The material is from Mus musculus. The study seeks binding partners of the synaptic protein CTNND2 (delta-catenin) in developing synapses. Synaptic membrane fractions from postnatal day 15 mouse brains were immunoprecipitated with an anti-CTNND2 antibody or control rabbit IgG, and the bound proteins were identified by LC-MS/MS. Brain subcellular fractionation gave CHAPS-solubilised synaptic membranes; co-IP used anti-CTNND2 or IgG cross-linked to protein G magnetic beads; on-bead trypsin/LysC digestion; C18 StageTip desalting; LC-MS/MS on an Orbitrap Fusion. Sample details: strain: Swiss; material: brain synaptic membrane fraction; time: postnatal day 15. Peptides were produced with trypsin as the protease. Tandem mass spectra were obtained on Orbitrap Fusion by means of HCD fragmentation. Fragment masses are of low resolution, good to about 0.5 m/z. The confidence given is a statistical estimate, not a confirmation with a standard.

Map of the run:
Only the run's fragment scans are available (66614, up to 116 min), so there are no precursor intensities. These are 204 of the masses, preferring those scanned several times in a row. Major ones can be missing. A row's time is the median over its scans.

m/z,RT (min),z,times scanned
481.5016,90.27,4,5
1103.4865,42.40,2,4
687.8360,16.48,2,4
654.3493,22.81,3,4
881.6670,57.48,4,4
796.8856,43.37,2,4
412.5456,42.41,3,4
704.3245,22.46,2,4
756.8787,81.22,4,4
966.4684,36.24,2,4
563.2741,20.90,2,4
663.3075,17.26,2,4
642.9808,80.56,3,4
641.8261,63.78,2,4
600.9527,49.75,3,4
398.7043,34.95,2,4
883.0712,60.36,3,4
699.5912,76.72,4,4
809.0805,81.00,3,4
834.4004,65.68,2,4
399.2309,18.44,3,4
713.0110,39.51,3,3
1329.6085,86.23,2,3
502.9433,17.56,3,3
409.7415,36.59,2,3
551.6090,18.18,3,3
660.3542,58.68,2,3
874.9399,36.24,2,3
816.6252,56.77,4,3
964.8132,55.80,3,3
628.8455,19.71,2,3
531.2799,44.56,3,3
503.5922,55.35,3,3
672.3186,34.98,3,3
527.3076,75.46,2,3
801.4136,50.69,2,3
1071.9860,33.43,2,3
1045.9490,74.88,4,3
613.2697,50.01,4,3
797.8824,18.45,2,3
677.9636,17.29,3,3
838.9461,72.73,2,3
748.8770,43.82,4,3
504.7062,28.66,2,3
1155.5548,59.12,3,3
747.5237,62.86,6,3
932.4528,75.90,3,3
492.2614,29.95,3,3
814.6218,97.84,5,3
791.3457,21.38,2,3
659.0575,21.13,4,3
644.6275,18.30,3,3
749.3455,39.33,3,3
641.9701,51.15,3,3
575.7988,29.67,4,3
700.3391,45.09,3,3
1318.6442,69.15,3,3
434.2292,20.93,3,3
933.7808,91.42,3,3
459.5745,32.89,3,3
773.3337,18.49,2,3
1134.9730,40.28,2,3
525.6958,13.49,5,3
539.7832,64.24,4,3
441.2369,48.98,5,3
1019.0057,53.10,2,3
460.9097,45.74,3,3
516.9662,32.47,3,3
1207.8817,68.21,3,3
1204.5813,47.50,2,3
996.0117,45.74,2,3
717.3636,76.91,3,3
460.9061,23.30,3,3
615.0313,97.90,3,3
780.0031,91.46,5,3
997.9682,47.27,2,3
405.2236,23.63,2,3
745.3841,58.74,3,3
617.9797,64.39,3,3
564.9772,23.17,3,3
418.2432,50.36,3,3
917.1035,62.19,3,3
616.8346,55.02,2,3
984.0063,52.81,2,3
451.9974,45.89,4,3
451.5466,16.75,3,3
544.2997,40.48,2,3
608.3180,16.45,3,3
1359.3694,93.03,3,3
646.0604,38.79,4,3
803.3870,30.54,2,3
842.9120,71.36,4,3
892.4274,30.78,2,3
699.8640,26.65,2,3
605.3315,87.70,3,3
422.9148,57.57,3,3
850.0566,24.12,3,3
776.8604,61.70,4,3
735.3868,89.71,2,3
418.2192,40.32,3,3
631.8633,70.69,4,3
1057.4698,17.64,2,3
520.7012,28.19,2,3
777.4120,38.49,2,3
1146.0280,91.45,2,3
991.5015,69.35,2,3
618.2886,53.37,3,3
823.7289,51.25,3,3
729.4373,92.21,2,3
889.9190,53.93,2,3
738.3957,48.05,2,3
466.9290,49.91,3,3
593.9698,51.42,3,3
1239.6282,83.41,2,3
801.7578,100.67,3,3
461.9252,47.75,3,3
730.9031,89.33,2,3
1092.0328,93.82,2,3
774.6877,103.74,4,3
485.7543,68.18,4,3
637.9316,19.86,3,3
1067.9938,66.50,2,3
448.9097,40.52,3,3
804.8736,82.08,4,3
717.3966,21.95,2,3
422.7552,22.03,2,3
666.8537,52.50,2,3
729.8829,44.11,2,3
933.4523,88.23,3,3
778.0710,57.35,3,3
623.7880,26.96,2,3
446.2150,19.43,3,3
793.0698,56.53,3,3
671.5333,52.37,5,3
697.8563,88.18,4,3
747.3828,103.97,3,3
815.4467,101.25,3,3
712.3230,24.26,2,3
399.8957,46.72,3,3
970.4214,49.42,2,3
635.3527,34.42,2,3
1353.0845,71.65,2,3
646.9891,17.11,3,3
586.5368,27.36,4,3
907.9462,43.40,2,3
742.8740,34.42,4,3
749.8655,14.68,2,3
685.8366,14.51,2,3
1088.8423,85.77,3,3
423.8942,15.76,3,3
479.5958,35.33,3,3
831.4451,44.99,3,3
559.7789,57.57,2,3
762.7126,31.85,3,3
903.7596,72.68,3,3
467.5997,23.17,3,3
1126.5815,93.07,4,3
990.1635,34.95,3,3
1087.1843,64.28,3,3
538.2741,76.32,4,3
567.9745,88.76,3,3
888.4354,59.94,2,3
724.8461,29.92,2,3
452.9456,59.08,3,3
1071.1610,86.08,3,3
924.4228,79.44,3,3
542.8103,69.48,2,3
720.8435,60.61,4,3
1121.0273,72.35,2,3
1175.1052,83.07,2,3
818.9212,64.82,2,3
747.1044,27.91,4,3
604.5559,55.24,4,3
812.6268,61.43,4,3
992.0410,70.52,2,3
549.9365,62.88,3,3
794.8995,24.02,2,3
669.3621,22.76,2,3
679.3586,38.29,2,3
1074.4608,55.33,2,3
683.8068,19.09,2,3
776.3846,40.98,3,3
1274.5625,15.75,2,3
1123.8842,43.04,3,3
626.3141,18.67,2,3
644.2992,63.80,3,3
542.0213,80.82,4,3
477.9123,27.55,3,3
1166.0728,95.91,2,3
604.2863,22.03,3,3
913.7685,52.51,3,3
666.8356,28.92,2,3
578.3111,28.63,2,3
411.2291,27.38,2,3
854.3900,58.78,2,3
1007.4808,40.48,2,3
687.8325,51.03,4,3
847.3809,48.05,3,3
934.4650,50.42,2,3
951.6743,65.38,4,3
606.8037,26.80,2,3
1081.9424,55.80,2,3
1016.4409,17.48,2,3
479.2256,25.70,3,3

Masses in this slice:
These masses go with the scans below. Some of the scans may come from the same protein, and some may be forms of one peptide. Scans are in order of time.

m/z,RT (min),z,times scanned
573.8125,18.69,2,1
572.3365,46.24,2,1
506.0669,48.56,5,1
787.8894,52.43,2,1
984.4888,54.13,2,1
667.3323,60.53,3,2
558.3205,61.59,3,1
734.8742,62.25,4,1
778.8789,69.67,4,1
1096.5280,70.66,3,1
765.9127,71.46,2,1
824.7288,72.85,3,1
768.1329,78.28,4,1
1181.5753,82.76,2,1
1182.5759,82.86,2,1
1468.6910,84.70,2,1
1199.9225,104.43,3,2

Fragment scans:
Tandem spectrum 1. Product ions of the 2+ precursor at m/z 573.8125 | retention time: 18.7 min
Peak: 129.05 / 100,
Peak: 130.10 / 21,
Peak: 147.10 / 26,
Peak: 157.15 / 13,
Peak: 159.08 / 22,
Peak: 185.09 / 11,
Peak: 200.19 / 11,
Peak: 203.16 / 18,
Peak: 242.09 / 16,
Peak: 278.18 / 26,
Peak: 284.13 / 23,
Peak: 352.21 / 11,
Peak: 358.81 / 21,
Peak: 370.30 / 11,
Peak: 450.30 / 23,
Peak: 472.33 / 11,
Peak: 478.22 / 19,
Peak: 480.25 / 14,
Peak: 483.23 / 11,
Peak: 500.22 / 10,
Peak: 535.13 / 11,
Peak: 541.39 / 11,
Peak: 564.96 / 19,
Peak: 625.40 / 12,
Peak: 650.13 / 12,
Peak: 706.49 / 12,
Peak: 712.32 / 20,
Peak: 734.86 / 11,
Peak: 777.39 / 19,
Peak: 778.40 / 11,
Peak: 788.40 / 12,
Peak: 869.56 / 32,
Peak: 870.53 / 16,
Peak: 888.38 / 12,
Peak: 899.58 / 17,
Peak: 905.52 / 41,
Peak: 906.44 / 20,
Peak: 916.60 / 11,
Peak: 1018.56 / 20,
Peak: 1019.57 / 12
Putative peptide: KLQAEVAEMK
Posterior probability: 99%
Other candidates: none found
Protein: Kinesin-like protein KIF21B (Kif21b, Q9QXL1)
Identified fragments:
Peak: 129.05 / 100 "y1-H2O",
Peak: 130.10 / 21 "?",
Peak: 147.10 / 26 "y1",
Peak: 157.15 / 13 "?",
Peak: 159.08 / 22 "?",
Peak: 185.09 / 11 "?",
Peak: 200.19 / 11 "?",
Peak: 203.16 / 18 "?",
Peak: 242.09 / 16 "b2",
Peak: 278.18 / 26 "y2",
Peak: 284.13 / 23 "?",
Peak: 352.21 / 11 "b3-H2O",
Peak: 358.81 / 21 "?",
Peak: 370.30 / 11 "b3",
Peak: 450.30 / 23 "?",
Peak: 472.33 / 11 "?",
Peak: 478.22 / 19 "y4",
Peak: 480.25 / 14 "?",
Peak: 483.23 / 11 "?",
Peak: 500.22 / 10 "?",
Peak: 535.13 / 11 "?",
Peak: 541.39 / 11 "?",
Peak: 564.96 / 19 "p-H2O^2",
Peak: 625.40 / 12 "?",
Peak: 650.13 / 12 "?",
Peak: 706.49 / 12 "y6",
Peak: 712.32 / 20 "?",
Peak: 734.86 / 11 "?",
Peak: 777.39 / 19 "y7",
Peak: 778.40 / 11 "y7+i",
Peak: 788.40 / 12 "?",
Peak: 869.56 / 32 "b8",
Peak: 870.53 / 16 "b8+i",
Peak: 888.38 / 12 "y8-NH3",
Peak: 899.58 / 17 "?",
Peak: 905.52 / 41 "y8",
Peak: 906.44 / 20 "y8+i",
Peak: 916.60 / 11 "?",
Peak: 1018.56 / 20 "y9",
Peak: 1019.57 / 12 "y9+i"

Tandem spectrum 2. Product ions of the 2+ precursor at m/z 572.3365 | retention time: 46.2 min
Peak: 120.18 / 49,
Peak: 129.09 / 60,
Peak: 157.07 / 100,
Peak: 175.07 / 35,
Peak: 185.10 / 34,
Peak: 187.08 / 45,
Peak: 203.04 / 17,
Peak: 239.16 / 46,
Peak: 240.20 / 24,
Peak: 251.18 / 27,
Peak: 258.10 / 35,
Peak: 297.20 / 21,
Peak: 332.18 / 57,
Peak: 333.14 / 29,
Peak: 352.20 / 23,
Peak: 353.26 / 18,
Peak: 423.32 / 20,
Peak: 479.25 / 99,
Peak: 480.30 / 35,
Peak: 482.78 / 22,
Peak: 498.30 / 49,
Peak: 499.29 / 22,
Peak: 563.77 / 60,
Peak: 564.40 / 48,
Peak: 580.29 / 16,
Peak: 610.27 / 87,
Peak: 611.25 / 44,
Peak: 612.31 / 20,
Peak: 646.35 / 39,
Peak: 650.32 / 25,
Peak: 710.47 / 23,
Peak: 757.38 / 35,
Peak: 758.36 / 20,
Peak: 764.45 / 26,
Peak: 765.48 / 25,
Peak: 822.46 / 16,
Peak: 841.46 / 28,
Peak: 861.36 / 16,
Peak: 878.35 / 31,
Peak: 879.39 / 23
Putative peptide: RIIDIVMQR
Posterior probability: 99%
Other candidates: none found
Protein: Kinesin-like protein KIF21B (Kif21b, Q9QXL1)
Identified fragments:
Peak: 120.18 / 49 "?",
Peak: 129.09 / 60 "a1",
Peak: 157.07 / 100 "y1-H2O",
Peak: 175.07 / 35 "y1",
Peak: 185.10 / 34 "?",
Peak: 187.08 / 45 "?",
Peak: 203.04 / 17 "?",
Peak: 239.16 / 46 "?",
Peak: 240.20 / 24 "?",
Peak: 251.18 / 27 "?",
Peak: 258.10 / 35 "?",
Peak: 297.20 / 21 "?",
Peak: 332.18 / 57 "?",
Peak: 333.14 / 29 "?",
Peak: 352.20 / 23 "?",
Peak: 353.26 / 18 "?",
Peak: 423.32 / 20 "?",
Peak: 479.25 / 99 "?",
Peak: 480.30 / 35 "?",
Peak: 482.78 / 22 "?",
Peak: 498.30 / 49 "b4",
Peak: 499.29 / 22 "b4+i",
Peak: 563.77 / 60 "?",
Peak: 564.40 / 48 "?",
Peak: 580.29 / 16 "?",
Peak: 610.27 / 87 "?",
Peak: 611.25 / 44 "?",
Peak: 612.31 / 20 "?",
Peak: 646.35 / 39 "y5",
Peak: 650.32 / 25 "?",
Peak: 710.47 / 23 "b6",
Peak: 757.38 / 35 "?",
Peak: 758.36 / 20 "?",
Peak: 764.45 / 26 "?",
Peak: 765.48 / 25 "?",
Peak: 822.46 / 16 "?",
Peak: 841.46 / 28 "b7",
Peak: 861.36 / 16 "?",
Peak: 878.35 / 31 "?",
Peak: 879.39 / 23 "?"

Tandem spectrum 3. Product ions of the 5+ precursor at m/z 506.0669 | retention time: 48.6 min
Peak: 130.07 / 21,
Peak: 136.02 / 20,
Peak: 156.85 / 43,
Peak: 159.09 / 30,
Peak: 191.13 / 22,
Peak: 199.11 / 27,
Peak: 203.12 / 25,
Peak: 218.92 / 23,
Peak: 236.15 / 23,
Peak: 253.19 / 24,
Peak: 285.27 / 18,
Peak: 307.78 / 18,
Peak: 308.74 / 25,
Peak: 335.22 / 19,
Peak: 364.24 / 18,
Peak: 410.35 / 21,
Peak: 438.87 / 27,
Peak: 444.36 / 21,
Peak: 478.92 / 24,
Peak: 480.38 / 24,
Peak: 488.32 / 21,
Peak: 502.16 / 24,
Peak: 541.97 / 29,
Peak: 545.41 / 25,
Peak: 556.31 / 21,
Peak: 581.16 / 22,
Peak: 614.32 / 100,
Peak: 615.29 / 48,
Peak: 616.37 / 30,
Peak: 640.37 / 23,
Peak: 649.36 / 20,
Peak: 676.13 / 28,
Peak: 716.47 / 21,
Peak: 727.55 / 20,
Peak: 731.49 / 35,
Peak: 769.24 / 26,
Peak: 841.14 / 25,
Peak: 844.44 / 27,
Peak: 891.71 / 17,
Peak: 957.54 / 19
Putative peptide: LRQTDMTGSSQNHLLLDALREK
Posterior probability: 99%
Other candidates: none found
Protein: Kinesin-like protein KIF21B (Kif21b, Q9QXL1)
Identified fragments:
Peak: 130.07 / 21 "y1-NH3",
Peak: 136.02 / 20 "?",
Peak: 156.85 / 43 "?",
Peak: 159.09 / 30 "?",
Peak: 191.13 / 22 "?",
Peak: 199.11 / 27 "?",
Peak: 203.12 / 25 "?",
Peak: 218.92 / 23 "?",
Peak: 236.15 / 23 "?",
Peak: 253.19 / 24 "b2-NH3",
Peak: 285.27 / 18 "?",
Peak: 307.78 / 18 "b5^2",
Peak: 308.74 / 25 "y5^2",
Peak: 335.22 / 19 "?",
Peak: 364.24 / 18 "?",
Peak: 410.35 / 21 "?",
Peak: 438.87 / 27 "?",
Peak: 444.36 / 21 "?",
Peak: 478.92 / 24 "?",
Peak: 480.38 / 24 "?",
Peak: 488.32 / 21 "?",
Peak: 502.16 / 24 "?",
Peak: 541.97 / 29 "y14^3",
Peak: 545.41 / 25 "y4",
Peak: 556.31 / 21 "?",
Peak: 581.16 / 22 "?",
Peak: 614.32 / 100 "b5",
Peak: 615.29 / 48 "b5+i",
Peak: 616.37 / 30 "y5",
Peak: 640.37 / 23 "?",
Peak: 649.36 / 20 "?",
Peak: 676.13 / 28 "?",
Peak: 716.47 / 21 "y12-H2O^2",
Peak: 727.55 / 20 "?",
Peak: 731.49 / 35 "y6",
Peak: 769.24 / 26 "y13^2",
Peak: 841.14 / 25 "y15^2",
Peak: 844.44 / 27 "y7",
Peak: 891.71 / 17 "y16^2",
Peak: 957.54 / 19 "y8"

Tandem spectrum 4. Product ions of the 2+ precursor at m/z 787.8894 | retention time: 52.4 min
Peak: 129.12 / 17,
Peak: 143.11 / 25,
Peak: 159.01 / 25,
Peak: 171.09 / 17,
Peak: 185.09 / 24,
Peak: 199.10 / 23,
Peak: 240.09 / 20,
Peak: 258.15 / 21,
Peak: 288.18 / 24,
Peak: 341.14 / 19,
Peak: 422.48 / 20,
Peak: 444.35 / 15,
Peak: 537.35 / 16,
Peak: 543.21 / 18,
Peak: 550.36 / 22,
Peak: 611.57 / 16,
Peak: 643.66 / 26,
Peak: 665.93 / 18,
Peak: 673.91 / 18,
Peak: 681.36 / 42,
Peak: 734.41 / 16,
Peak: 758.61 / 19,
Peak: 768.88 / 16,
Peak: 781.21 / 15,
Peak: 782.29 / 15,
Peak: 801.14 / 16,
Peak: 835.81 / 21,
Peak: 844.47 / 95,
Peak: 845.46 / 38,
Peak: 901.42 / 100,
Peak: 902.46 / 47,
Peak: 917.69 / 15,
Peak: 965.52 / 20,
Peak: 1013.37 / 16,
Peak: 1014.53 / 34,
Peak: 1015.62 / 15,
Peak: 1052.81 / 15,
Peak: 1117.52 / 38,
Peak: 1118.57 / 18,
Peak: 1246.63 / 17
Putative peptide: AVSAECLGPPLDSSTK
Posterior probability: 99%
Other candidates: none found
Protein: Kinesin-like protein KIF21B (Kif21b, Q9QXL1)
Identified fragments:
Peak: 129.12 / 17 "y1-H2O",
Peak: 143.11 / 25 "a2",
Peak: 159.01 / 25 "?",
Peak: 171.09 / 17 "b2",
Peak: 185.09 / 24 "?",
Peak: 199.10 / 23 "?",
Peak: 240.09 / 20 "b3-H2O",
Peak: 258.15 / 21 "b3",
Peak: 288.18 / 24 "?",
Peak: 341.14 / 19 "?",
Peak: 422.48 / 20 "?",
Peak: 444.35 / 15 "?",
Peak: 537.35 / 16 "y5",
Peak: 543.21 / 18 "b6-H2O",
Peak: 550.36 / 22 "y11-H2O^2",
Peak: 611.57 / 16 "?",
Peak: 643.66 / 26 "?",
Peak: 665.93 / 18 "?",
Peak: 673.91 / 18 "?",
Peak: 681.36 / 42 "?",
Peak: 734.41 / 16 "?",
Peak: 758.61 / 19 "?",
Peak: 768.88 / 16 "?",
Peak: 781.21 / 15 "?",
Peak: 782.29 / 15 "?",
Peak: 801.14 / 16 "?",
Peak: 835.81 / 21 "?",
Peak: 844.47 / 95 "y8",
Peak: 845.46 / 38 "y8+i",
Peak: 901.42 / 100 "y9",
Peak: 902.46 / 47 "y9+i",
Peak: 917.69 / 15 "?",
Peak: 965.52 / 20 "?",
Peak: 1013.37 / 16 "?",
Peak: 1014.53 / 34 "y10",
Peak: 1015.62 / 15 "y10+i",
Peak: 1052.81 / 15 "?",
Peak: 1117.52 / 38 "y11",
Peak: 1118.57 / 18 "y11+i",
Peak: 1246.63 / 17 "y12"

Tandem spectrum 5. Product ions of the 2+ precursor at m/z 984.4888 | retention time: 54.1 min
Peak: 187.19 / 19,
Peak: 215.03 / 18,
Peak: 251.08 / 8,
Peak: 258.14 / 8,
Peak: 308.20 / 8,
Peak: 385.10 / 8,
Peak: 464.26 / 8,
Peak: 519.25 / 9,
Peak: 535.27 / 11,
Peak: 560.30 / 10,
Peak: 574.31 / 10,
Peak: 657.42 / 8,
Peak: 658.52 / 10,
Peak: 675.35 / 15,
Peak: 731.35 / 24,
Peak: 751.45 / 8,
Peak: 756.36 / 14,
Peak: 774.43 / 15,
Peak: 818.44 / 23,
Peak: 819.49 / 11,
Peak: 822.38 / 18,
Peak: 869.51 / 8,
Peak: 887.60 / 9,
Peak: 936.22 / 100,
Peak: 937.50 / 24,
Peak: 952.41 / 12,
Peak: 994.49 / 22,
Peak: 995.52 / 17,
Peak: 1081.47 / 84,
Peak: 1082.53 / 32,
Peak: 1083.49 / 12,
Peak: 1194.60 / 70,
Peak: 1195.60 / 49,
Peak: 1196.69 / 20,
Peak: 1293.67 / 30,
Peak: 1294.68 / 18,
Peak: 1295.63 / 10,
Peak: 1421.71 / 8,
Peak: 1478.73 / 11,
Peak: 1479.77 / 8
Putative peptide: TLTSSGQVISGDACIATSTR
Posterior probability: 99%
Other candidates: none found
Protein: Kinesin-like protein KIF21B (Kif21b, Q9QXL1)
Identified fragments:
Peak: 187.19 / 19 "a2",
Peak: 215.03 / 18 "b2",
Peak: 251.08 / 8 "?",
Peak: 258.14 / 8 "y2-H2O",
Peak: 308.20 / 8 "?",
Peak: 385.10 / 8 "b4-H2O",
Peak: 464.26 / 8 "y4",
Peak: 519.25 / 9 "a6",
Peak: 535.27 / 11 "y5",
Peak: 560.30 / 10 "?",
Peak: 574.31 / 10 "?",
Peak: 657.42 / 8 "b7-H2O",
Peak: 658.52 / 10 "?",
Peak: 675.35 / 15 "b7",
Peak: 731.35 / 24 "?",
Peak: 751.45 / 8 "y7",
Peak: 756.36 / 14 "b8-H2O",
Peak: 774.43 / 15 "b8",
Peak: 818.44 / 23 "?",
Peak: 819.49 / 11 "?",
Peak: 822.38 / 18 "y8",
Peak: 869.51 / 8 "b9-H2O",
Peak: 887.60 / 9 "b9",
Peak: 936.22 / 100 "?",
Peak: 937.50 / 24 "y9",
Peak: 952.41 / 12 "?",
Peak: 994.49 / 22 "y10",
Peak: 995.52 / 17 "y10+i",
Peak: 1081.47 / 84 "y11",
Peak: 1082.53 / 32 "y11+i",
Peak: 1083.49 / 12 "?",
Peak: 1194.60 / 70 "y12",
Peak: 1195.60 / 49 "y12+i",
Peak: 1196.69 / 20 "?",
Peak: 1293.67 / 30 "y13",
Peak: 1294.68 / 18 "y13+i",
Peak: 1295.63 / 10 "?",
Peak: 1421.71 / 8 "y14",
Peak: 1478.73 / 11 "y15",
Peak: 1479.77 / 8 "y15+i"

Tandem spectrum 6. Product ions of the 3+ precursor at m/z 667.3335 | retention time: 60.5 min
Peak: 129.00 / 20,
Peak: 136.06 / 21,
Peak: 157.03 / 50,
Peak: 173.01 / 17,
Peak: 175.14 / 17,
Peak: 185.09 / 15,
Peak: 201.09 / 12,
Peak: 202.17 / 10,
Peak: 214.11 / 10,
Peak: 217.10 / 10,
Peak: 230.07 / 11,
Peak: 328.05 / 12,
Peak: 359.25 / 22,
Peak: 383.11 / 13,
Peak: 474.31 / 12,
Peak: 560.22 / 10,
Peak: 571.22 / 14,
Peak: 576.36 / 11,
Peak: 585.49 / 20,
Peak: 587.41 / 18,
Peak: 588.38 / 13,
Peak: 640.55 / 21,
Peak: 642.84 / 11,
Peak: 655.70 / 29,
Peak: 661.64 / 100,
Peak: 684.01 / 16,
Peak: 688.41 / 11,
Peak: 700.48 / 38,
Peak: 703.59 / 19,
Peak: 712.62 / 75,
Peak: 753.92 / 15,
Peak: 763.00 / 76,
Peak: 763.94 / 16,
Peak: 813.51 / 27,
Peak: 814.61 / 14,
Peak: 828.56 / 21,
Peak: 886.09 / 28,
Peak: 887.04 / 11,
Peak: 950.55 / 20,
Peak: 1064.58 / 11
Putative peptide: QTDMTGSSQNHLLLDALR
Posterior probability: 99%
Other candidates: none found
Protein: Kinesin-like protein KIF21B (Kif21b, Q9QXL1)
Identified fragments:
Peak: 129.00 / 20 "?",
Peak: 136.06 / 21 "?",
Peak: 157.03 / 50 "y1-H2O",
Peak: 173.01 / 17 "?",
Peak: 175.14 / 17 "y1",
Peak: 185.09 / 15 "?",
Peak: 201.09 / 12 "?",
Peak: 202.17 / 10 "?",
Peak: 214.11 / 10 "?",
Peak: 217.10 / 10 "?",
Peak: 230.07 / 11 "b2",
Peak: 328.05 / 12 "b3-NH3",
Peak: 359.25 / 22 "y3",
Peak: 383.11 / 13 "?",
Peak: 474.31 / 12 "y4",
Peak: 560.22 / 10 "b5-NH3",
Peak: 571.22 / 14 "?",
Peak: 576.36 / 11 "?",
Peak: 585.49 / 20 "?",
Peak: 587.41 / 18 "y5",
Peak: 588.38 / 13 "?",
Peak: 640.55 / 21 "y11^2",
Peak: 642.84 / 11 "?",
Peak: 655.70 / 29 "?",
Peak: 661.64 / 100 "p-H2O^3",
Peak: 684.01 / 16 "y12^2",
Peak: 688.41 / 11 "?",
Peak: 700.48 / 38 "y6",
Peak: 703.59 / 19 "y13-H2O^2",
Peak: 712.62 / 75 "y13^2",
Peak: 753.92 / 15 "y14-H2O^2",
Peak: 763.00 / 76 "y14^2",
Peak: 763.94 / 16 "?",
Peak: 813.51 / 27 "y7",
Peak: 814.61 / 14 "y7+i",
Peak: 828.56 / 21 "y15^2",
Peak: 886.09 / 28 "y16^2",
Peak: 887.04 / 11 "?",
Peak: 950.55 / 20 "y8",
Peak: 1064.58 / 11 "y9"

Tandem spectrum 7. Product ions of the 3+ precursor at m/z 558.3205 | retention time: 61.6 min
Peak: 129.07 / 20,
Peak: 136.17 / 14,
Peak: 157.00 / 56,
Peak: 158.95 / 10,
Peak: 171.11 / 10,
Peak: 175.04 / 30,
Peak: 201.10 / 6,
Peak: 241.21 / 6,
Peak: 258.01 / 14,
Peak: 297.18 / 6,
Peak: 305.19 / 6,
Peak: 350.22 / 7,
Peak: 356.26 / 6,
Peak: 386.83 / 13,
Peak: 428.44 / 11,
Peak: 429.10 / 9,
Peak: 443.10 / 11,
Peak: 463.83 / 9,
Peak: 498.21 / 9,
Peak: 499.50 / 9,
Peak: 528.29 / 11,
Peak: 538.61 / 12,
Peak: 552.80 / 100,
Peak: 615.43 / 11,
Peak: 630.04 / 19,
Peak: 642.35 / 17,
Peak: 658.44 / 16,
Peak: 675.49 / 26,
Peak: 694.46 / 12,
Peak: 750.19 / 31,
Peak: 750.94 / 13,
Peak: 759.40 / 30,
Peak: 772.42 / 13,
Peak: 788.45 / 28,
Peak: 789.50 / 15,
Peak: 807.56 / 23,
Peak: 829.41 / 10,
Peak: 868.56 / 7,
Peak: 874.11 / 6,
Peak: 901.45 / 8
Putative peptide: REELFLLQEALRR
Posterior probability: 99%
Other candidates: none found
Protein: Kinesin-like protein KIF21B (Kif21b, Q9QXL1)
Identified fragments:
Peak: 129.07 / 20 "a1",
Peak: 136.17 / 14 "?",
Peak: 157.00 / 56 "y1-H2O",
Peak: 158.95 / 10 "?",
Peak: 171.11 / 10 "?",
Peak: 175.04 / 30 "y1",
Peak: 201.10 / 6 "?",
Peak: 241.21 / 6 "?",
Peak: 258.01 / 14 "?",
Peak: 297.18 / 6 "?",
Peak: 305.19 / 6 "?",
Peak: 350.22 / 7 "?",
Peak: 356.26 / 6 "?",
Peak: 386.83 / 13 "y6^2",
Peak: 428.44 / 11 "?",
Peak: 429.10 / 9 "?",
Peak: 443.10 / 11 "?",
Peak: 463.83 / 9 "?",
Peak: 498.21 / 9 "?",
Peak: 499.50 / 9 "?",
Peak: 528.29 / 11 "b4",
Peak: 538.61 / 12 "?",
Peak: 552.80 / 100 "?",
Peak: 615.43 / 11 "b10^2",
Peak: 630.04 / 19 "y10^2",
Peak: 642.35 / 17 "?",
Peak: 658.44 / 16 "?",
Peak: 675.49 / 26 "b5",
Peak: 694.46 / 12 "y11^2",
Peak: 750.19 / 31 "b12^2",
Peak: 750.94 / 13 "?",
Peak: 759.40 / 30 "y12^2",
Peak: 772.42 / 13 "y6",
Peak: 788.45 / 28 "b6",
Peak: 789.50 / 15 "b6+i",
Peak: 807.56 / 23 "?",
Peak: 829.41 / 10 "?",
Peak: 868.56 / 7 "y7-NH3",
Peak: 874.11 / 6 "?",
Peak: 901.45 / 8 "b7"

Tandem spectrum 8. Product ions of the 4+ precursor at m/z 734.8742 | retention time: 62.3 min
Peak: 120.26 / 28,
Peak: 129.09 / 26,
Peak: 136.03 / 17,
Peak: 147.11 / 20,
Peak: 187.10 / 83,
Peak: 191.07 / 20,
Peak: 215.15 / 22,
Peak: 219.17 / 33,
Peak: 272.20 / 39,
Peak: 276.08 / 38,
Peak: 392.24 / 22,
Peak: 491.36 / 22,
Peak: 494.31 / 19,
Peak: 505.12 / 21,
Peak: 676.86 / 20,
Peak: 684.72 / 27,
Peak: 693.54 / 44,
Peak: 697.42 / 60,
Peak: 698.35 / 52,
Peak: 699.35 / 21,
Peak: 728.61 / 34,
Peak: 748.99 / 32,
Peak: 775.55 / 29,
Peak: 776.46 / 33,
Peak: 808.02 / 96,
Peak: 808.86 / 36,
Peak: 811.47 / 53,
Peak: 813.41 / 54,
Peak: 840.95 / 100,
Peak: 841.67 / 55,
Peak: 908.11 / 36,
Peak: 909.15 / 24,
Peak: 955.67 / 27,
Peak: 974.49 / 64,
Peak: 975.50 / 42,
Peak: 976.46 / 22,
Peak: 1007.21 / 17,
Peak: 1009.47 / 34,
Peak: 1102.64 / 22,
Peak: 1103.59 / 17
Putative peptide: LTGHIGPVMCLTVTQTSNQHDLVVTGSK
Posterior probability: 90%
Other candidates: none found
Protein: Kinesin-like protein KIF21B (Kif21b, Q9QXL1)
Identified fragments:
Peak: 120.26 / 28 "?",
Peak: 129.09 / 26 "y1-H2O",
Peak: 136.03 / 17 "?",
Peak: 147.11 / 20 "y1",
Peak: 187.10 / 83 "a2",
Peak: 191.07 / 20 "?",
Peak: 215.15 / 22 "b2",
Peak: 219.17 / 33 "?",
Peak: 272.20 / 39 "b3",
Peak: 276.08 / 38 "?",
Peak: 392.24 / 22 "y4",
Peak: 491.36 / 22 "y5",
Peak: 494.31 / 19 "a5",
Peak: 505.12 / 21 "?",
Peak: 676.86 / 20 "?",
Peak: 684.72 / 27 "?",
Peak: 693.54 / 44 "y13^2",
Peak: 697.42 / 60 "?",
Peak: 698.35 / 52 "?",
Peak: 699.35 / 21 "?",
Peak: 728.61 / 34 "?",
Peak: 748.99 / 32 "?",
Peak: 775.55 / 29 "b8",
Peak: 776.46 / 33 "b15^2",
Peak: 808.02 / 96 "y15^2",
Peak: 808.86 / 36 "?",
Peak: 811.47 / 53 "?",
Peak: 813.41 / 54 "?",
Peak: 840.95 / 100 "?",
Peak: 841.67 / 55 "?",
Peak: 908.11 / 36 "y17^2",
Peak: 909.15 / 24 "?",
Peak: 955.67 / 27 "y9",
Peak: 974.49 / 64 "?",
Peak: 975.50 / 42 "?",
Peak: 976.46 / 22 "?",
Peak: 1007.21 / 17 "y19-H2O^2",
Peak: 1009.47 / 34 "b10",
Peak: 1102.64 / 22 "?",
Peak: 1103.59 / 17 "?"

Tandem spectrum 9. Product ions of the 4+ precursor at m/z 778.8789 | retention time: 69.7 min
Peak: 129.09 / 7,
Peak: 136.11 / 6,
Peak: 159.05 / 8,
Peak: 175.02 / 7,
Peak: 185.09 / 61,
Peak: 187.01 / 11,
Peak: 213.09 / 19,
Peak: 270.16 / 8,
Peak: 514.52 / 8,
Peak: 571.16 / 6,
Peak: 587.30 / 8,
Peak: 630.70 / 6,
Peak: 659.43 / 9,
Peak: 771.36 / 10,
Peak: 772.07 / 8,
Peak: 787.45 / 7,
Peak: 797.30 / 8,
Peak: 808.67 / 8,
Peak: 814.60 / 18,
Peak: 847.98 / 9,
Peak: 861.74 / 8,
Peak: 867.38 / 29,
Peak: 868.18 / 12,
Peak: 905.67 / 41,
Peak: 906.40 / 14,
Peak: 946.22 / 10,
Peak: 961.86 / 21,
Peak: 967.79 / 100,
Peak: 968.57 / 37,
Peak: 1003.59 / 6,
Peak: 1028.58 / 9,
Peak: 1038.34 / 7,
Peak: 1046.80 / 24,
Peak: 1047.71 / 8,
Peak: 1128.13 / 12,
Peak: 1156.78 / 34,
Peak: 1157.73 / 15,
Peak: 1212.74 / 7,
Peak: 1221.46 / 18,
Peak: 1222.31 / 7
Putative peptide: VIGEDGTEGYSDLFRENAMLQKENGALR
Posterior probability: 99%
Other candidates: none found
Protein: Kinesin-like protein KIF21B (Kif21b, Q9QXL1)
Identified fragments:
Peak: 129.09 / 7 "?",
Peak: 136.11 / 6 "immonium Y",
Peak: 159.05 / 8 "?",
Peak: 175.02 / 7 "y1",
Peak: 185.09 / 61 "a2",
Peak: 187.01 / 11 "?",
Peak: 213.09 / 19 "b2",
Peak: 270.16 / 8 "?",
Peak: 514.52 / 8 "?",
Peak: 571.16 / 6 "b6",
Peak: 587.30 / 8 "?",
Peak: 630.70 / 6 "y16^3",
Peak: 659.43 / 9 "y6",
Peak: 771.36 / 10 "?",
Peak: 772.07 / 8 "?",
Peak: 787.45 / 7 "y7",
Peak: 797.30 / 8 "?",
Peak: 808.67 / 8 "?",
Peak: 814.60 / 18 "y21^3",
Peak: 847.98 / 9 "?",
Peak: 861.74 / 8 "?",
Peak: 867.38 / 29 "y23^3",
Peak: 868.18 / 12 "?",
Peak: 905.67 / 41 "y24^3",
Peak: 906.40 / 14 "?",
Peak: 946.22 / 10 "?",
Peak: 961.86 / 21 "?",
Peak: 967.79 / 100 "y26^3",
Peak: 968.57 / 37 "?",
Peak: 1003.59 / 6 "?",
Peak: 1028.58 / 9 "y9",
Peak: 1038.34 / 7 "?",
Peak: 1046.80 / 24 "y18^2",
Peak: 1047.71 / 8 "?",
Peak: 1128.13 / 12 "y19^2",
Peak: 1156.78 / 34 "y20^2",
Peak: 1157.73 / 15 "?",
Peak: 1212.74 / 7 "?",
Peak: 1221.46 / 18 "y21^2",
Peak: 1222.31 / 7 "?"

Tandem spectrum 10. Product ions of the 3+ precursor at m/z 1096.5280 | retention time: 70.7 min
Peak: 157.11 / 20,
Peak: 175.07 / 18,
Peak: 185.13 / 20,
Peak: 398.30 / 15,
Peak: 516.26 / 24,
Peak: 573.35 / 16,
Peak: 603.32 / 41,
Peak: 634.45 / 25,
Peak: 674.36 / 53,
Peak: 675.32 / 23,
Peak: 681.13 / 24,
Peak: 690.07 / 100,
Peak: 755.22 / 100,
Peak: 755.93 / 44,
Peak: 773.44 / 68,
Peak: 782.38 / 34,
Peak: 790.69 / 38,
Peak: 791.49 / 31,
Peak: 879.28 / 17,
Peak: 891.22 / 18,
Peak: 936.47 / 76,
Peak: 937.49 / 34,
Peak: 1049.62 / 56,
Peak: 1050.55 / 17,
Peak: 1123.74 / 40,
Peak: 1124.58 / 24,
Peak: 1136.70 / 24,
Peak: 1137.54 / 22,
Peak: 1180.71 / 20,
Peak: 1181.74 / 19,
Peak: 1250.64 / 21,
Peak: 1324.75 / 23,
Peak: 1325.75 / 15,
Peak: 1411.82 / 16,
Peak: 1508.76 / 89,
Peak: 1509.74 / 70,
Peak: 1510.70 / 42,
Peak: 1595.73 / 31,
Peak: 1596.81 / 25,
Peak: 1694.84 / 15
Putative peptide: unidentified

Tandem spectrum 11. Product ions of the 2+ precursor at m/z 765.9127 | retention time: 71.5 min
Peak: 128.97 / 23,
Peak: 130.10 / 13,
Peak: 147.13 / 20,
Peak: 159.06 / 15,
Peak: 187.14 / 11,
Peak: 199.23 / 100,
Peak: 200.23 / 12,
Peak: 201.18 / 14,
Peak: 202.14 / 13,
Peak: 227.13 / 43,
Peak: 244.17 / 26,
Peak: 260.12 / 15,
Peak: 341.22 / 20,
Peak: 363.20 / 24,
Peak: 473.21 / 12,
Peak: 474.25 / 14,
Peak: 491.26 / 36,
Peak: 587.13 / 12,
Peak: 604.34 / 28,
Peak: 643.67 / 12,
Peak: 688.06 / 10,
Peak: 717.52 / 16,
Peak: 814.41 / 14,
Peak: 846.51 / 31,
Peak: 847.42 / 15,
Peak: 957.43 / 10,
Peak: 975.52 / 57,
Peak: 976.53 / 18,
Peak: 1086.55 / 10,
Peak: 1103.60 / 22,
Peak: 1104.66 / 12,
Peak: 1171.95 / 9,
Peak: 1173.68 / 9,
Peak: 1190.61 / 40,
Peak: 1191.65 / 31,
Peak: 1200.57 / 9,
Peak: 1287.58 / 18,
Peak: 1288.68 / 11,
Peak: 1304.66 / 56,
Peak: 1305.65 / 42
Putative peptide: LINSQEELIQCLK
Posterior probability: 99%
Other candidates: none found
Protein: Kinesin-like protein KIF21B (Kif21b, Q9QXL1)
Identified fragments:
Peak: 128.97 / 23 "?",
Peak: 130.10 / 13 "?",
Peak: 147.13 / 20 "y1",
Peak: 159.06 / 15 "?",
Peak: 187.14 / 11 "?",
Peak: 199.23 / 100 "a2",
Peak: 200.23 / 12 "?",
Peak: 201.18 / 14 "?",
Peak: 202.14 / 13 "?",
Peak: 227.13 / 43 "b2",
Peak: 244.17 / 26 "?",
Peak: 260.12 / 15 "y2",
Peak: 341.22 / 20 "b3",
Peak: 363.20 / 24 "y3",
Peak: 473.21 / 12 "y4-H2O",
Peak: 474.25 / 14 "y4-NH3",
Peak: 491.26 / 36 "y4",
Peak: 587.13 / 12 "?",
Peak: 604.34 / 28 "y5",
Peak: 643.67 / 12 "?",
Peak: 688.06 / 10 "?",
Peak: 717.52 / 16 "y6",
Peak: 814.41 / 14 "b7",
Peak: 846.51 / 31 "y7",
Peak: 847.42 / 15 "y7+i",
Peak: 957.43 / 10 "y8-H2O",
Peak: 975.52 / 57 "y8",
Peak: 976.53 / 18 "y8+i",
Peak: 1086.55 / 10 "y9-NH3",
Peak: 1103.60 / 22 "y9",
Peak: 1104.66 / 12 "y9+i",
Peak: 1171.95 / 9 "?",
Peak: 1173.68 / 9 "y10-NH3",
Peak: 1190.61 / 40 "y10",
Peak: 1191.65 / 31 "y10+i",
Peak: 1200.57 / 9 "?",
Peak: 1287.58 / 18 "y11-NH3",
Peak: 1288.68 / 11 "y11-NH3+i",
Peak: 1304.66 / 56 "y11",
Peak: 1305.65 / 42 "y11+i"

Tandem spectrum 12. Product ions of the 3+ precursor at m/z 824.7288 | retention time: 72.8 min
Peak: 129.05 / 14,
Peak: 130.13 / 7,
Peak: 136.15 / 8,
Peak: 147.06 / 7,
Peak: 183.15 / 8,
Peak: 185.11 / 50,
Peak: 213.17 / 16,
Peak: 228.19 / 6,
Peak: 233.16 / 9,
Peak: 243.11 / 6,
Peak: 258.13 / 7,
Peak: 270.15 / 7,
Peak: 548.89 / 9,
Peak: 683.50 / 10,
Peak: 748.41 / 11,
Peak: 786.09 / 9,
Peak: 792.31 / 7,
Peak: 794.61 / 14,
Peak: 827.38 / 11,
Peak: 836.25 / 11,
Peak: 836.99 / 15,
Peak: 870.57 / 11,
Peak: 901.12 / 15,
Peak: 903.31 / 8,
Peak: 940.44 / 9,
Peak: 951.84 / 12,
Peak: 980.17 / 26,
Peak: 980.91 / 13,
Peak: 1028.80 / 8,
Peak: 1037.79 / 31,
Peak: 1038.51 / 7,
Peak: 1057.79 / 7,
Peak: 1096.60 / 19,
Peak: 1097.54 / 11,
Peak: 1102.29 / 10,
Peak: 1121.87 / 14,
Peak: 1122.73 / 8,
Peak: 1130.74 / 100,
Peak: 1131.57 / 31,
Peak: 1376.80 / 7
Compared with scan 9, this peptide measures about 640.32 Da lighter. The peaks in common include that scan's b2. Moved by the same mass, divided by the ion's charge: scan 9's y7 to 147.06 (y1 here), y20^2 to 836.25 (y14^2 here), y21^2 to 901.12 (y15^2 here).
Putative peptide: VIGEDGTEGYSDLFRENAMLQK
Posterior probability: 90%
Other candidates: none found
Protein: Kinesin-like protein KIF21B (Kif21b, Q9QXL1)
Identified fragments:
Peak: 129.05 / 14 "y1-H2O",
Peak: 130.13 / 7 "?",
Peak: 136.15 / 8 "immonium Y",
Peak: 147.06 / 7 "y1",
Peak: 183.15 / 8 "?",
Peak: 185.11 / 50 "a2",
Peak: 213.17 / 16 "b2",
Peak: 228.19 / 6 "?",
Peak: 233.16 / 9 "?",
Peak: 243.11 / 6 "?",
Peak: 258.13 / 7 "y2-NH3",
Peak: 270.15 / 7 "b3",
Peak: 548.89 / 9 "?",
Peak: 683.50 / 10 "?",
Peak: 748.41 / 11 "?",
Peak: 786.09 / 9 "?",
Peak: 792.31 / 7 "?",
Peak: 794.61 / 14 "?",
Peak: 827.38 / 11 "y14-H2O^2",
Peak: 836.25 / 11 "y14^2",
Peak: 836.99 / 15 "?",
Peak: 870.57 / 11 "?",
Peak: 901.12 / 15 "y15^2",
Peak: 903.31 / 8 "?",
Peak: 940.44 / 9 "?",
Peak: 951.84 / 12 "y16^2",
Peak: 980.17 / 26 "y17^2",
Peak: 980.91 / 13 "?",
Peak: 1028.80 / 8 "?",
Peak: 1037.79 / 31 "y18^2",
Peak: 1038.51 / 7 "?",
Peak: 1057.79 / 7 "?",
Peak: 1096.60 / 19 "?",
Peak: 1097.54 / 11 "?",
Peak: 1102.29 / 10 "y19^2",
Peak: 1121.87 / 14 "?",
Peak: 1122.73 / 8 "?",
Peak: 1130.74 / 100 "y20^2",
Peak: 1131.57 / 31 "?",
Peak: 1376.80 / 7 "?"

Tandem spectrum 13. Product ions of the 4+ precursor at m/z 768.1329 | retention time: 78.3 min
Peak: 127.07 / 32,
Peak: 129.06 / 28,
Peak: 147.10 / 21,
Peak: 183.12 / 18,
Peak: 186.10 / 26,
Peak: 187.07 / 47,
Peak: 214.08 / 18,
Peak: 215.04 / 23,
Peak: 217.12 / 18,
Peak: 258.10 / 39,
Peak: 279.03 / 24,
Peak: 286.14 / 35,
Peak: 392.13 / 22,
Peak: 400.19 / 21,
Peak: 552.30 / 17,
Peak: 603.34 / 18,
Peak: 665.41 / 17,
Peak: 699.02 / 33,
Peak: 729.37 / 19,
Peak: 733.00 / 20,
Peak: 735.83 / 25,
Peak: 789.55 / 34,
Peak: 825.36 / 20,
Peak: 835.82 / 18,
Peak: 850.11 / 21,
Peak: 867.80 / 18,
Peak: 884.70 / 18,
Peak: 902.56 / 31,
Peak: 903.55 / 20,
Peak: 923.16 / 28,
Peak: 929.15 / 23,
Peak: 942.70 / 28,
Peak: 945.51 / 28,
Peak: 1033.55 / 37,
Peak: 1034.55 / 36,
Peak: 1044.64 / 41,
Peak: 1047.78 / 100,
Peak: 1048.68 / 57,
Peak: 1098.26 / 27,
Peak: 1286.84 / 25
Putative peptide: VWNVDNFTPIGEIKGHDSPINAICTNSK
Posterior probability: 90%
Other candidates: none found
Protein: Kinesin-like protein KIF21B (Kif21b, Q9QXL1)
Identified fragments:
Peak: 127.07 / 32 "?",
Peak: 129.06 / 28 "y1-H2O",
Peak: 147.10 / 21 "y1",
Peak: 183.12 / 18 "?",
Peak: 186.10 / 26 "?",
Peak: 187.07 / 47 "?",
Peak: 214.08 / 18 "?",
Peak: 215.04 / 23 "?",
Peak: 217.12 / 18 "y2-NH3",
Peak: 258.10 / 39 "a2",
Peak: 279.03 / 24 "?",
Peak: 286.14 / 35 "b2",
Peak: 392.13 / 22 "?",
Peak: 400.19 / 21 "b3",
Peak: 552.30 / 17 "y5",
Peak: 603.34 / 18 "b16^3",
Peak: 665.41 / 17 "y6",
Peak: 699.02 / 33 "y20^3",
Peak: 729.37 / 19 "?",
Peak: 733.00 / 20 "?",
Peak: 735.83 / 25 "?",
Peak: 789.55 / 34 "?",
Peak: 825.36 / 20 "?",
Peak: 835.82 / 18 "b15^2",
Peak: 850.11 / 21 "?",
Peak: 867.80 / 18 "?",
Peak: 884.70 / 18 "?",
Peak: 902.56 / 31 "?",
Peak: 903.55 / 20 "?",
Peak: 923.16 / 28 "?",
Peak: 929.15 / 23 "y26^3",
Peak: 942.70 / 28 "y18^2",
Peak: 945.51 / 28 "y9-H2O",
Peak: 1033.55 / 37 "?",
Peak: 1034.55 / 36 "?",
Peak: 1044.64 / 41 "?",
Peak: 1047.78 / 100 "y20^2",
Peak: 1048.68 / 57 "?",
Peak: 1098.26 / 27 "y21^2",
Peak: 1286.84 / 25 "?"

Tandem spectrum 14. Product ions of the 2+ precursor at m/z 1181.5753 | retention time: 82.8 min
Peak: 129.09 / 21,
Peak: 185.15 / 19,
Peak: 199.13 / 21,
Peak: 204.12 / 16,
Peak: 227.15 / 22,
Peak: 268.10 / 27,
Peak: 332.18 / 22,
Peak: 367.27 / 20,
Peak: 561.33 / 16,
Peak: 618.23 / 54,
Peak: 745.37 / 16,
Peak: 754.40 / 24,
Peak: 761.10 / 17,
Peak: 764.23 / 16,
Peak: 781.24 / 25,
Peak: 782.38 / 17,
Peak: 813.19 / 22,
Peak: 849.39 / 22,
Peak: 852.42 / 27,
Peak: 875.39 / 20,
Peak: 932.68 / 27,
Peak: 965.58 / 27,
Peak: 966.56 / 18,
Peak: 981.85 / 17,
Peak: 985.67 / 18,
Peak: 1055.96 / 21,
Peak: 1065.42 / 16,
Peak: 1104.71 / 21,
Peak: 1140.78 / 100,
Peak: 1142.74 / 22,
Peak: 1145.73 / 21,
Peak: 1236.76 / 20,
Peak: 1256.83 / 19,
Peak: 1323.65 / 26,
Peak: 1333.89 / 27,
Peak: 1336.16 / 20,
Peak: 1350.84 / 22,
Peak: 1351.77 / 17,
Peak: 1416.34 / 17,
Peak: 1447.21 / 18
Putative peptide: LIEGCFEGYNATVLAYGQTGAGK
Posterior probability: 99%
Other candidates: none found
Protein: Kinesin-like protein KIF21B (Kif21b, Q9QXL1)
Identified fragments:
Peak: 129.09 / 21 "y1-H2O",
Peak: 185.15 / 19 "?",
Peak: 199.13 / 21 "a2",
Peak: 204.12 / 16 "y2",
Peak: 227.15 / 22 "b2",
Peak: 268.10 / 27 "?",
Peak: 332.18 / 22 "y4",
Peak: 367.27 / 20 "?",
Peak: 561.33 / 16 "y6",
Peak: 618.23 / 54 "y7",
Peak: 745.37 / 16 "?",
Peak: 754.40 / 24 "?",
Peak: 761.10 / 17 "?",
Peak: 764.23 / 16 "a7 or y8-NH3",
Peak: 781.24 / 25 "y8",
Peak: 782.38 / 17 "?",
Peak: 813.19 / 22 "?",
Peak: 849.39 / 22 "b8",
Peak: 852.42 / 27 "y9",
Peak: 875.39 / 20 "?",
Peak: 932.68 / 27 "?",
Peak: 965.58 / 27 "y10",
Peak: 966.56 / 18 "y10+i",
Peak: 981.85 / 17 "?",
Peak: 985.67 / 18 "?",
Peak: 1055.96 / 21 "?",
Peak: 1065.42 / 16 "?",
Peak: 1104.71 / 21 "?",
Peak: 1140.78 / 100 "?",
Peak: 1142.74 / 22 "?",
Peak: 1145.73 / 21 "?",
Peak: 1236.76 / 20 "y13",
Peak: 1256.83 / 19 "?",
Peak: 1323.65 / 26 "?",
Peak: 1333.89 / 27 "?",
Peak: 1336.16 / 20 "?",
Peak: 1350.84 / 22 "y14",
Peak: 1351.77 / 17 "y14+i",
Peak: 1416.34 / 17 "?",
Peak: 1447.21 / 18 "?"

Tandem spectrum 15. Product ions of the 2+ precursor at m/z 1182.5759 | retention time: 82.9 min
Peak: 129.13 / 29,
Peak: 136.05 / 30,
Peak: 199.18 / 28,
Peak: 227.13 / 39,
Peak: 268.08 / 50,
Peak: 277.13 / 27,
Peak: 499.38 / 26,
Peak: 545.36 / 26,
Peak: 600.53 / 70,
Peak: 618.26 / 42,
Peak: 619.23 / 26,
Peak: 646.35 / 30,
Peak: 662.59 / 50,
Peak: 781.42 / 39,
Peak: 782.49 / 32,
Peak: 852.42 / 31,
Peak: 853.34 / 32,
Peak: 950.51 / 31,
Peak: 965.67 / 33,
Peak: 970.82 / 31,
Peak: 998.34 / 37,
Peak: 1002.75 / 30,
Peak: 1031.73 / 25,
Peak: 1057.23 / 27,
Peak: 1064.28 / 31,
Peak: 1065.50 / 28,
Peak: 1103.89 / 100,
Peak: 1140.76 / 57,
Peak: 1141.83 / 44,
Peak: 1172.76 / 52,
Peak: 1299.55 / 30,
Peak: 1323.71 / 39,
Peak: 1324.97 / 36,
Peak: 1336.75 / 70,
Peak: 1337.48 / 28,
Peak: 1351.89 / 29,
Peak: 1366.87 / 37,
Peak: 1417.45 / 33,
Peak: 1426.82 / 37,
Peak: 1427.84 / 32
Putative peptide: LIEGCFEGYNATVLAYGQTGAGK as its M+2 isotope
Posterior probability: 90%
Other candidates: none found
Protein: Kinesin-like protein KIF21B (Kif21b, Q9QXL1)
Identified fragments:
Peak: 129.13 / 29 "y1-H2O",
Peak: 136.05 / 30 "immonium Y",
Peak: 199.18 / 28 "a2",
Peak: 227.13 / 39 "b2",
Peak: 268.08 / 50 "?",
Peak: 277.13 / 27 "?",
Peak: 499.38 / 26 "?",
Peak: 545.36 / 26 "?",
Peak: 600.53 / 70 "?",
Peak: 618.26 / 42 "y7",
Peak: 619.23 / 26 "?",
Peak: 646.35 / 30 "b6-NH3",
Peak: 662.59 / 50 "?",
Peak: 781.42 / 39 "y8",
Peak: 782.49 / 32 "?",
Peak: 852.42 / 31 "y9",
Peak: 853.34 / 32 "?",
Peak: 950.51 / 31 "?",
Peak: 965.67 / 33 "y10",
Peak: 970.82 / 31 "?",
Peak: 998.34 / 37 "?",
Peak: 1002.75 / 30 "?",
Peak: 1031.73 / 25 "?",
Peak: 1057.23 / 27 "?",
Peak: 1064.28 / 31 "?",
Peak: 1065.50 / 28 "?",
Peak: 1103.89 / 100 "?",
Peak: 1140.76 / 57 "?",
Peak: 1141.83 / 44 "?",
Peak: 1172.76 / 52 "p-H2O^2",
Peak: 1299.55 / 30 "?",
Peak: 1323.71 / 39 "?",
Peak: 1324.97 / 36 "?",
Peak: 1336.75 / 70 "?",
Peak: 1337.48 / 28 "?",
Peak: 1351.89 / 29 "?",
Peak: 1366.87 / 37 "?",
Peak: 1417.45 / 33 "?",
Peak: 1426.82 / 37 "?",
Peak: 1427.84 / 32 "?"

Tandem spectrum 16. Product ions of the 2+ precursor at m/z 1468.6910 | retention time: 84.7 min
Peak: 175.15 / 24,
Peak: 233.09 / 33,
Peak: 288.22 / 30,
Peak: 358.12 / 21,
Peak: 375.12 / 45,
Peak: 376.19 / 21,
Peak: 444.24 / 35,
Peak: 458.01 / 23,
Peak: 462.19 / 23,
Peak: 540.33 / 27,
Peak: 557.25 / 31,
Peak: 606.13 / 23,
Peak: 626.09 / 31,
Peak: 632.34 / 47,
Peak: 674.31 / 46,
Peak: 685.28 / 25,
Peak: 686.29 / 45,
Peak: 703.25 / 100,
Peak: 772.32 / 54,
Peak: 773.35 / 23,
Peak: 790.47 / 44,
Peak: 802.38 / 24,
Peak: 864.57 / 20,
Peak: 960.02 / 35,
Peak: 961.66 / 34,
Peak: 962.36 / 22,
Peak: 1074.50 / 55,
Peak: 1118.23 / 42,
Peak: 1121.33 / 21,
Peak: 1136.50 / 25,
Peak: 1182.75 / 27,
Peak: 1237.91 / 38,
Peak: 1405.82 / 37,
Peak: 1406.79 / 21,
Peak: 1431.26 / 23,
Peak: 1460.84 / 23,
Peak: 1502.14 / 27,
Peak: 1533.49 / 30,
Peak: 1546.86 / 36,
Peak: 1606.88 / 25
Putative peptide: NPYSLGASPAGPAFGGSPATSMEDASEVIR
Posterior probability: 90%
Other candidates: none found
Protein: Kinesin-like protein KIF21B (Kif21b, Q9QXL1)
Identified fragments:
Peak: 175.15 / 24 "y1",
Peak: 233.09 / 33 "?",
Peak: 288.22 / 30 "y2",
Peak: 358.12 / 21 "b3-NH3",
Peak: 375.12 / 45 "b3",
Peak: 376.19 / 21 "?",
Peak: 444.24 / 35 "b4-H2O",
Peak: 458.01 / 23 "?",
Peak: 462.19 / 23 "b4",
Peak: 540.33 / 27 "?",
Peak: 557.25 / 31 "b5-H2O",
Peak: 606.13 / 23 "?",
Peak: 626.09 / 31 "?",
Peak: 632.34 / 47 "b6",
Peak: 674.31 / 46 "y6",
Peak: 685.28 / 25 "b7-H2O",
Peak: 686.29 / 45 "b7-NH3",
Peak: 703.25 / 100 "b7",
Peak: 772.32 / 54 "b8-H2O",
Peak: 773.35 / 23 "?",
Peak: 790.47 / 44 "b8",
Peak: 802.38 / 24 "?",
Peak: 864.57 / 20 "?",
Peak: 960.02 / 35 "?",
Peak: 961.66 / 34 "y19^2",
Peak: 962.36 / 22 "?",
Peak: 1074.50 / 55 "y22^2",
Peak: 1118.23 / 42 "?",
Peak: 1121.33 / 21 "?",
Peak: 1136.50 / 25 "y10",
Peak: 1182.75 / 27 "?",
Peak: 1237.91 / 38 "y26^2 or y11",
Peak: 1405.82 / 37 "y13",
Peak: 1406.79 / 21 "y13+i",
Peak: 1431.26 / 23 "?",
Peak: 1460.84 / 23 "?",
Peak: 1502.14 / 27 "?",
Peak: 1533.49 / 30 "?",
Peak: 1546.86 / 36 "?",
Peak: 1606.88 / 25 "y16"

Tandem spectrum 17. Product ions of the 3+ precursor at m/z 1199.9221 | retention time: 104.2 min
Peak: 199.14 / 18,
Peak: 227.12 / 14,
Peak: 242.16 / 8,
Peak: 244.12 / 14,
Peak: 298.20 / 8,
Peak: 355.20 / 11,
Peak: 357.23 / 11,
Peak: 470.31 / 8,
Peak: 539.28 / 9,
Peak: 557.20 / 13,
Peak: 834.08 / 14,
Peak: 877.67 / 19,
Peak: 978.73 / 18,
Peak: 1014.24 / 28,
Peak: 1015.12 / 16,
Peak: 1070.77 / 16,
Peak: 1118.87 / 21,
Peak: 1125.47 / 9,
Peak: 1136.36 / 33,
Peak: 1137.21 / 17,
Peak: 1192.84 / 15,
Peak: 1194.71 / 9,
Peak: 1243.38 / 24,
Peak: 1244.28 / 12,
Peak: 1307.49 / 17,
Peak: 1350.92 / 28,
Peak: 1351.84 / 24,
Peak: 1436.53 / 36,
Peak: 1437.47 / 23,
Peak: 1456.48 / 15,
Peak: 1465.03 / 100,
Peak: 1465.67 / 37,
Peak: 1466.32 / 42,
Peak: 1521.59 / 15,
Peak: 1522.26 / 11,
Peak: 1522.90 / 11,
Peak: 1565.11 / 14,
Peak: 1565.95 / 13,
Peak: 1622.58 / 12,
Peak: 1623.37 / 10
Putative peptide: LLQDSLGGNSQTIMIACVSPSDRDFMETLNTLK
Posterior probability: 99%
Other candidates: none found
Protein: Kinesin-like protein KIF21B (Kif21b, Q9QXL1) (or a close relative)
Identified fragments:
Peak: 199.14 / 18 "a2",
Peak: 227.12 / 14 "b2",
Peak: 242.16 / 8 "y2-H2O",
Peak: 244.12 / 14 "?",
Peak: 298.20 / 8 "?",
Peak: 355.20 / 11 "b3",
Peak: 357.23 / 11 "?",
Peak: 470.31 / 8 "b4",
Peak: 539.28 / 9 "b5-H2O",
Peak: 557.20 / 13 "b5",
Peak: 834.08 / 14 "y14^2",
Peak: 877.67 / 19 "y15^2",
Peak: 978.73 / 18 "y17^2",
Peak: 1014.24 / 28 "y18^2",
Peak: 1015.12 / 16 "?",
Peak: 1070.77 / 16 "y19^2",
Peak: 1118.87 / 21 "?",
Peak: 1125.47 / 9 "?",
Peak: 1136.36 / 33 "y20^2",
Peak: 1137.21 / 17 "?",
Peak: 1192.84 / 15 "y21^2",
Peak: 1194.71 / 9 "?",
Peak: 1243.38 / 24 "y22^2",
Peak: 1244.28 / 12 "?",
Peak: 1307.49 / 17 "y23^2",
Peak: 1350.92 / 28 "y24^2",
Peak: 1351.84 / 24 "?",
Peak: 1436.53 / 36 "y26^2",
Peak: 1437.47 / 23 "?",
Peak: 1456.48 / 15 "?",
Peak: 1465.03 / 100 "y27^2",
Peak: 1465.67 / 37 "y12-NH3",
Peak: 1466.32 / 42 "?",
Peak: 1521.59 / 15 "y28^2",
Peak: 1522.26 / 11 "?",
Peak: 1522.90 / 11 "?",
Peak: 1565.11 / 14 "y29^2",
Peak: 1565.95 / 13 "?",
Peak: 1622.58 / 12 "y30^2",
Peak: 1623.37 / 10 "?"

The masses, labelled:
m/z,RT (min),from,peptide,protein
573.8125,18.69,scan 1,KLQAEVAEMK,Kif21b
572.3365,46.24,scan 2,RIIDIVMQR,Kif21b
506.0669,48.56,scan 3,LRQTDMTGSSQNHLLLDALREK,Kif21b
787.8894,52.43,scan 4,AVSAECLGPPLDSSTK,Kif21b
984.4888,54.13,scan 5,TLTSSGQVISGDACIATSTR,Kif21b
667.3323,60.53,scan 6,QTDMTGSSQNHLLLDALR,Kif21b
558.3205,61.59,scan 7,REELFLLQEALRR,Kif21b
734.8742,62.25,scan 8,LTGHIGPVMCLTVTQTSNQHDLVVTGSK,Kif21b
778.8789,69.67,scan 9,VIGEDGTEGYSDLFRENAMLQKENGALR,Kif21b
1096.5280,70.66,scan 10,unlabelled,-
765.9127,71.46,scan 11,LINSQEELIQCLK,Kif21b
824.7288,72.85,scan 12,VIGEDGTEGYSDLFRENAMLQK,Kif21b
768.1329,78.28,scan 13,VWNVDNFTPIGEIKGHDSPINAICTNSK,Kif21b
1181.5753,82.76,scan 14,LIEGCFEGYNATVLAYGQTGAGK,Kif21b
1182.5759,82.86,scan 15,LIEGCFEGYNATVLAYGQTGAGK as its M+2 isotope,Kif21b
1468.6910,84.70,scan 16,NPYSLGASPAGPAFGGSPATSMEDASEVIR,Kif21b
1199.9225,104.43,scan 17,LLQDSLGGNSQTIMIACVSPSDRDFMETLNTLK,Kif21b (or a close relative)

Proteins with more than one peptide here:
- Scans 1, 2, 3, 4, 5, 6, 7, 8, 9, 11, 12, 13, 14, 15, 16 and 17: 15 peptides of Kinesin-like protein KIF21B (Kif21b, Q9QXL1). These scans cover residues 71-93, 193-205, 331-363, 409-436, 514-543, 748-757, 923-931, 948-960, 1063-1084, 1148-1163, 1387-1406, 1451-1478 and 1573-1600 of its 1668 residues. 1 of the peptides could also come from a close relative.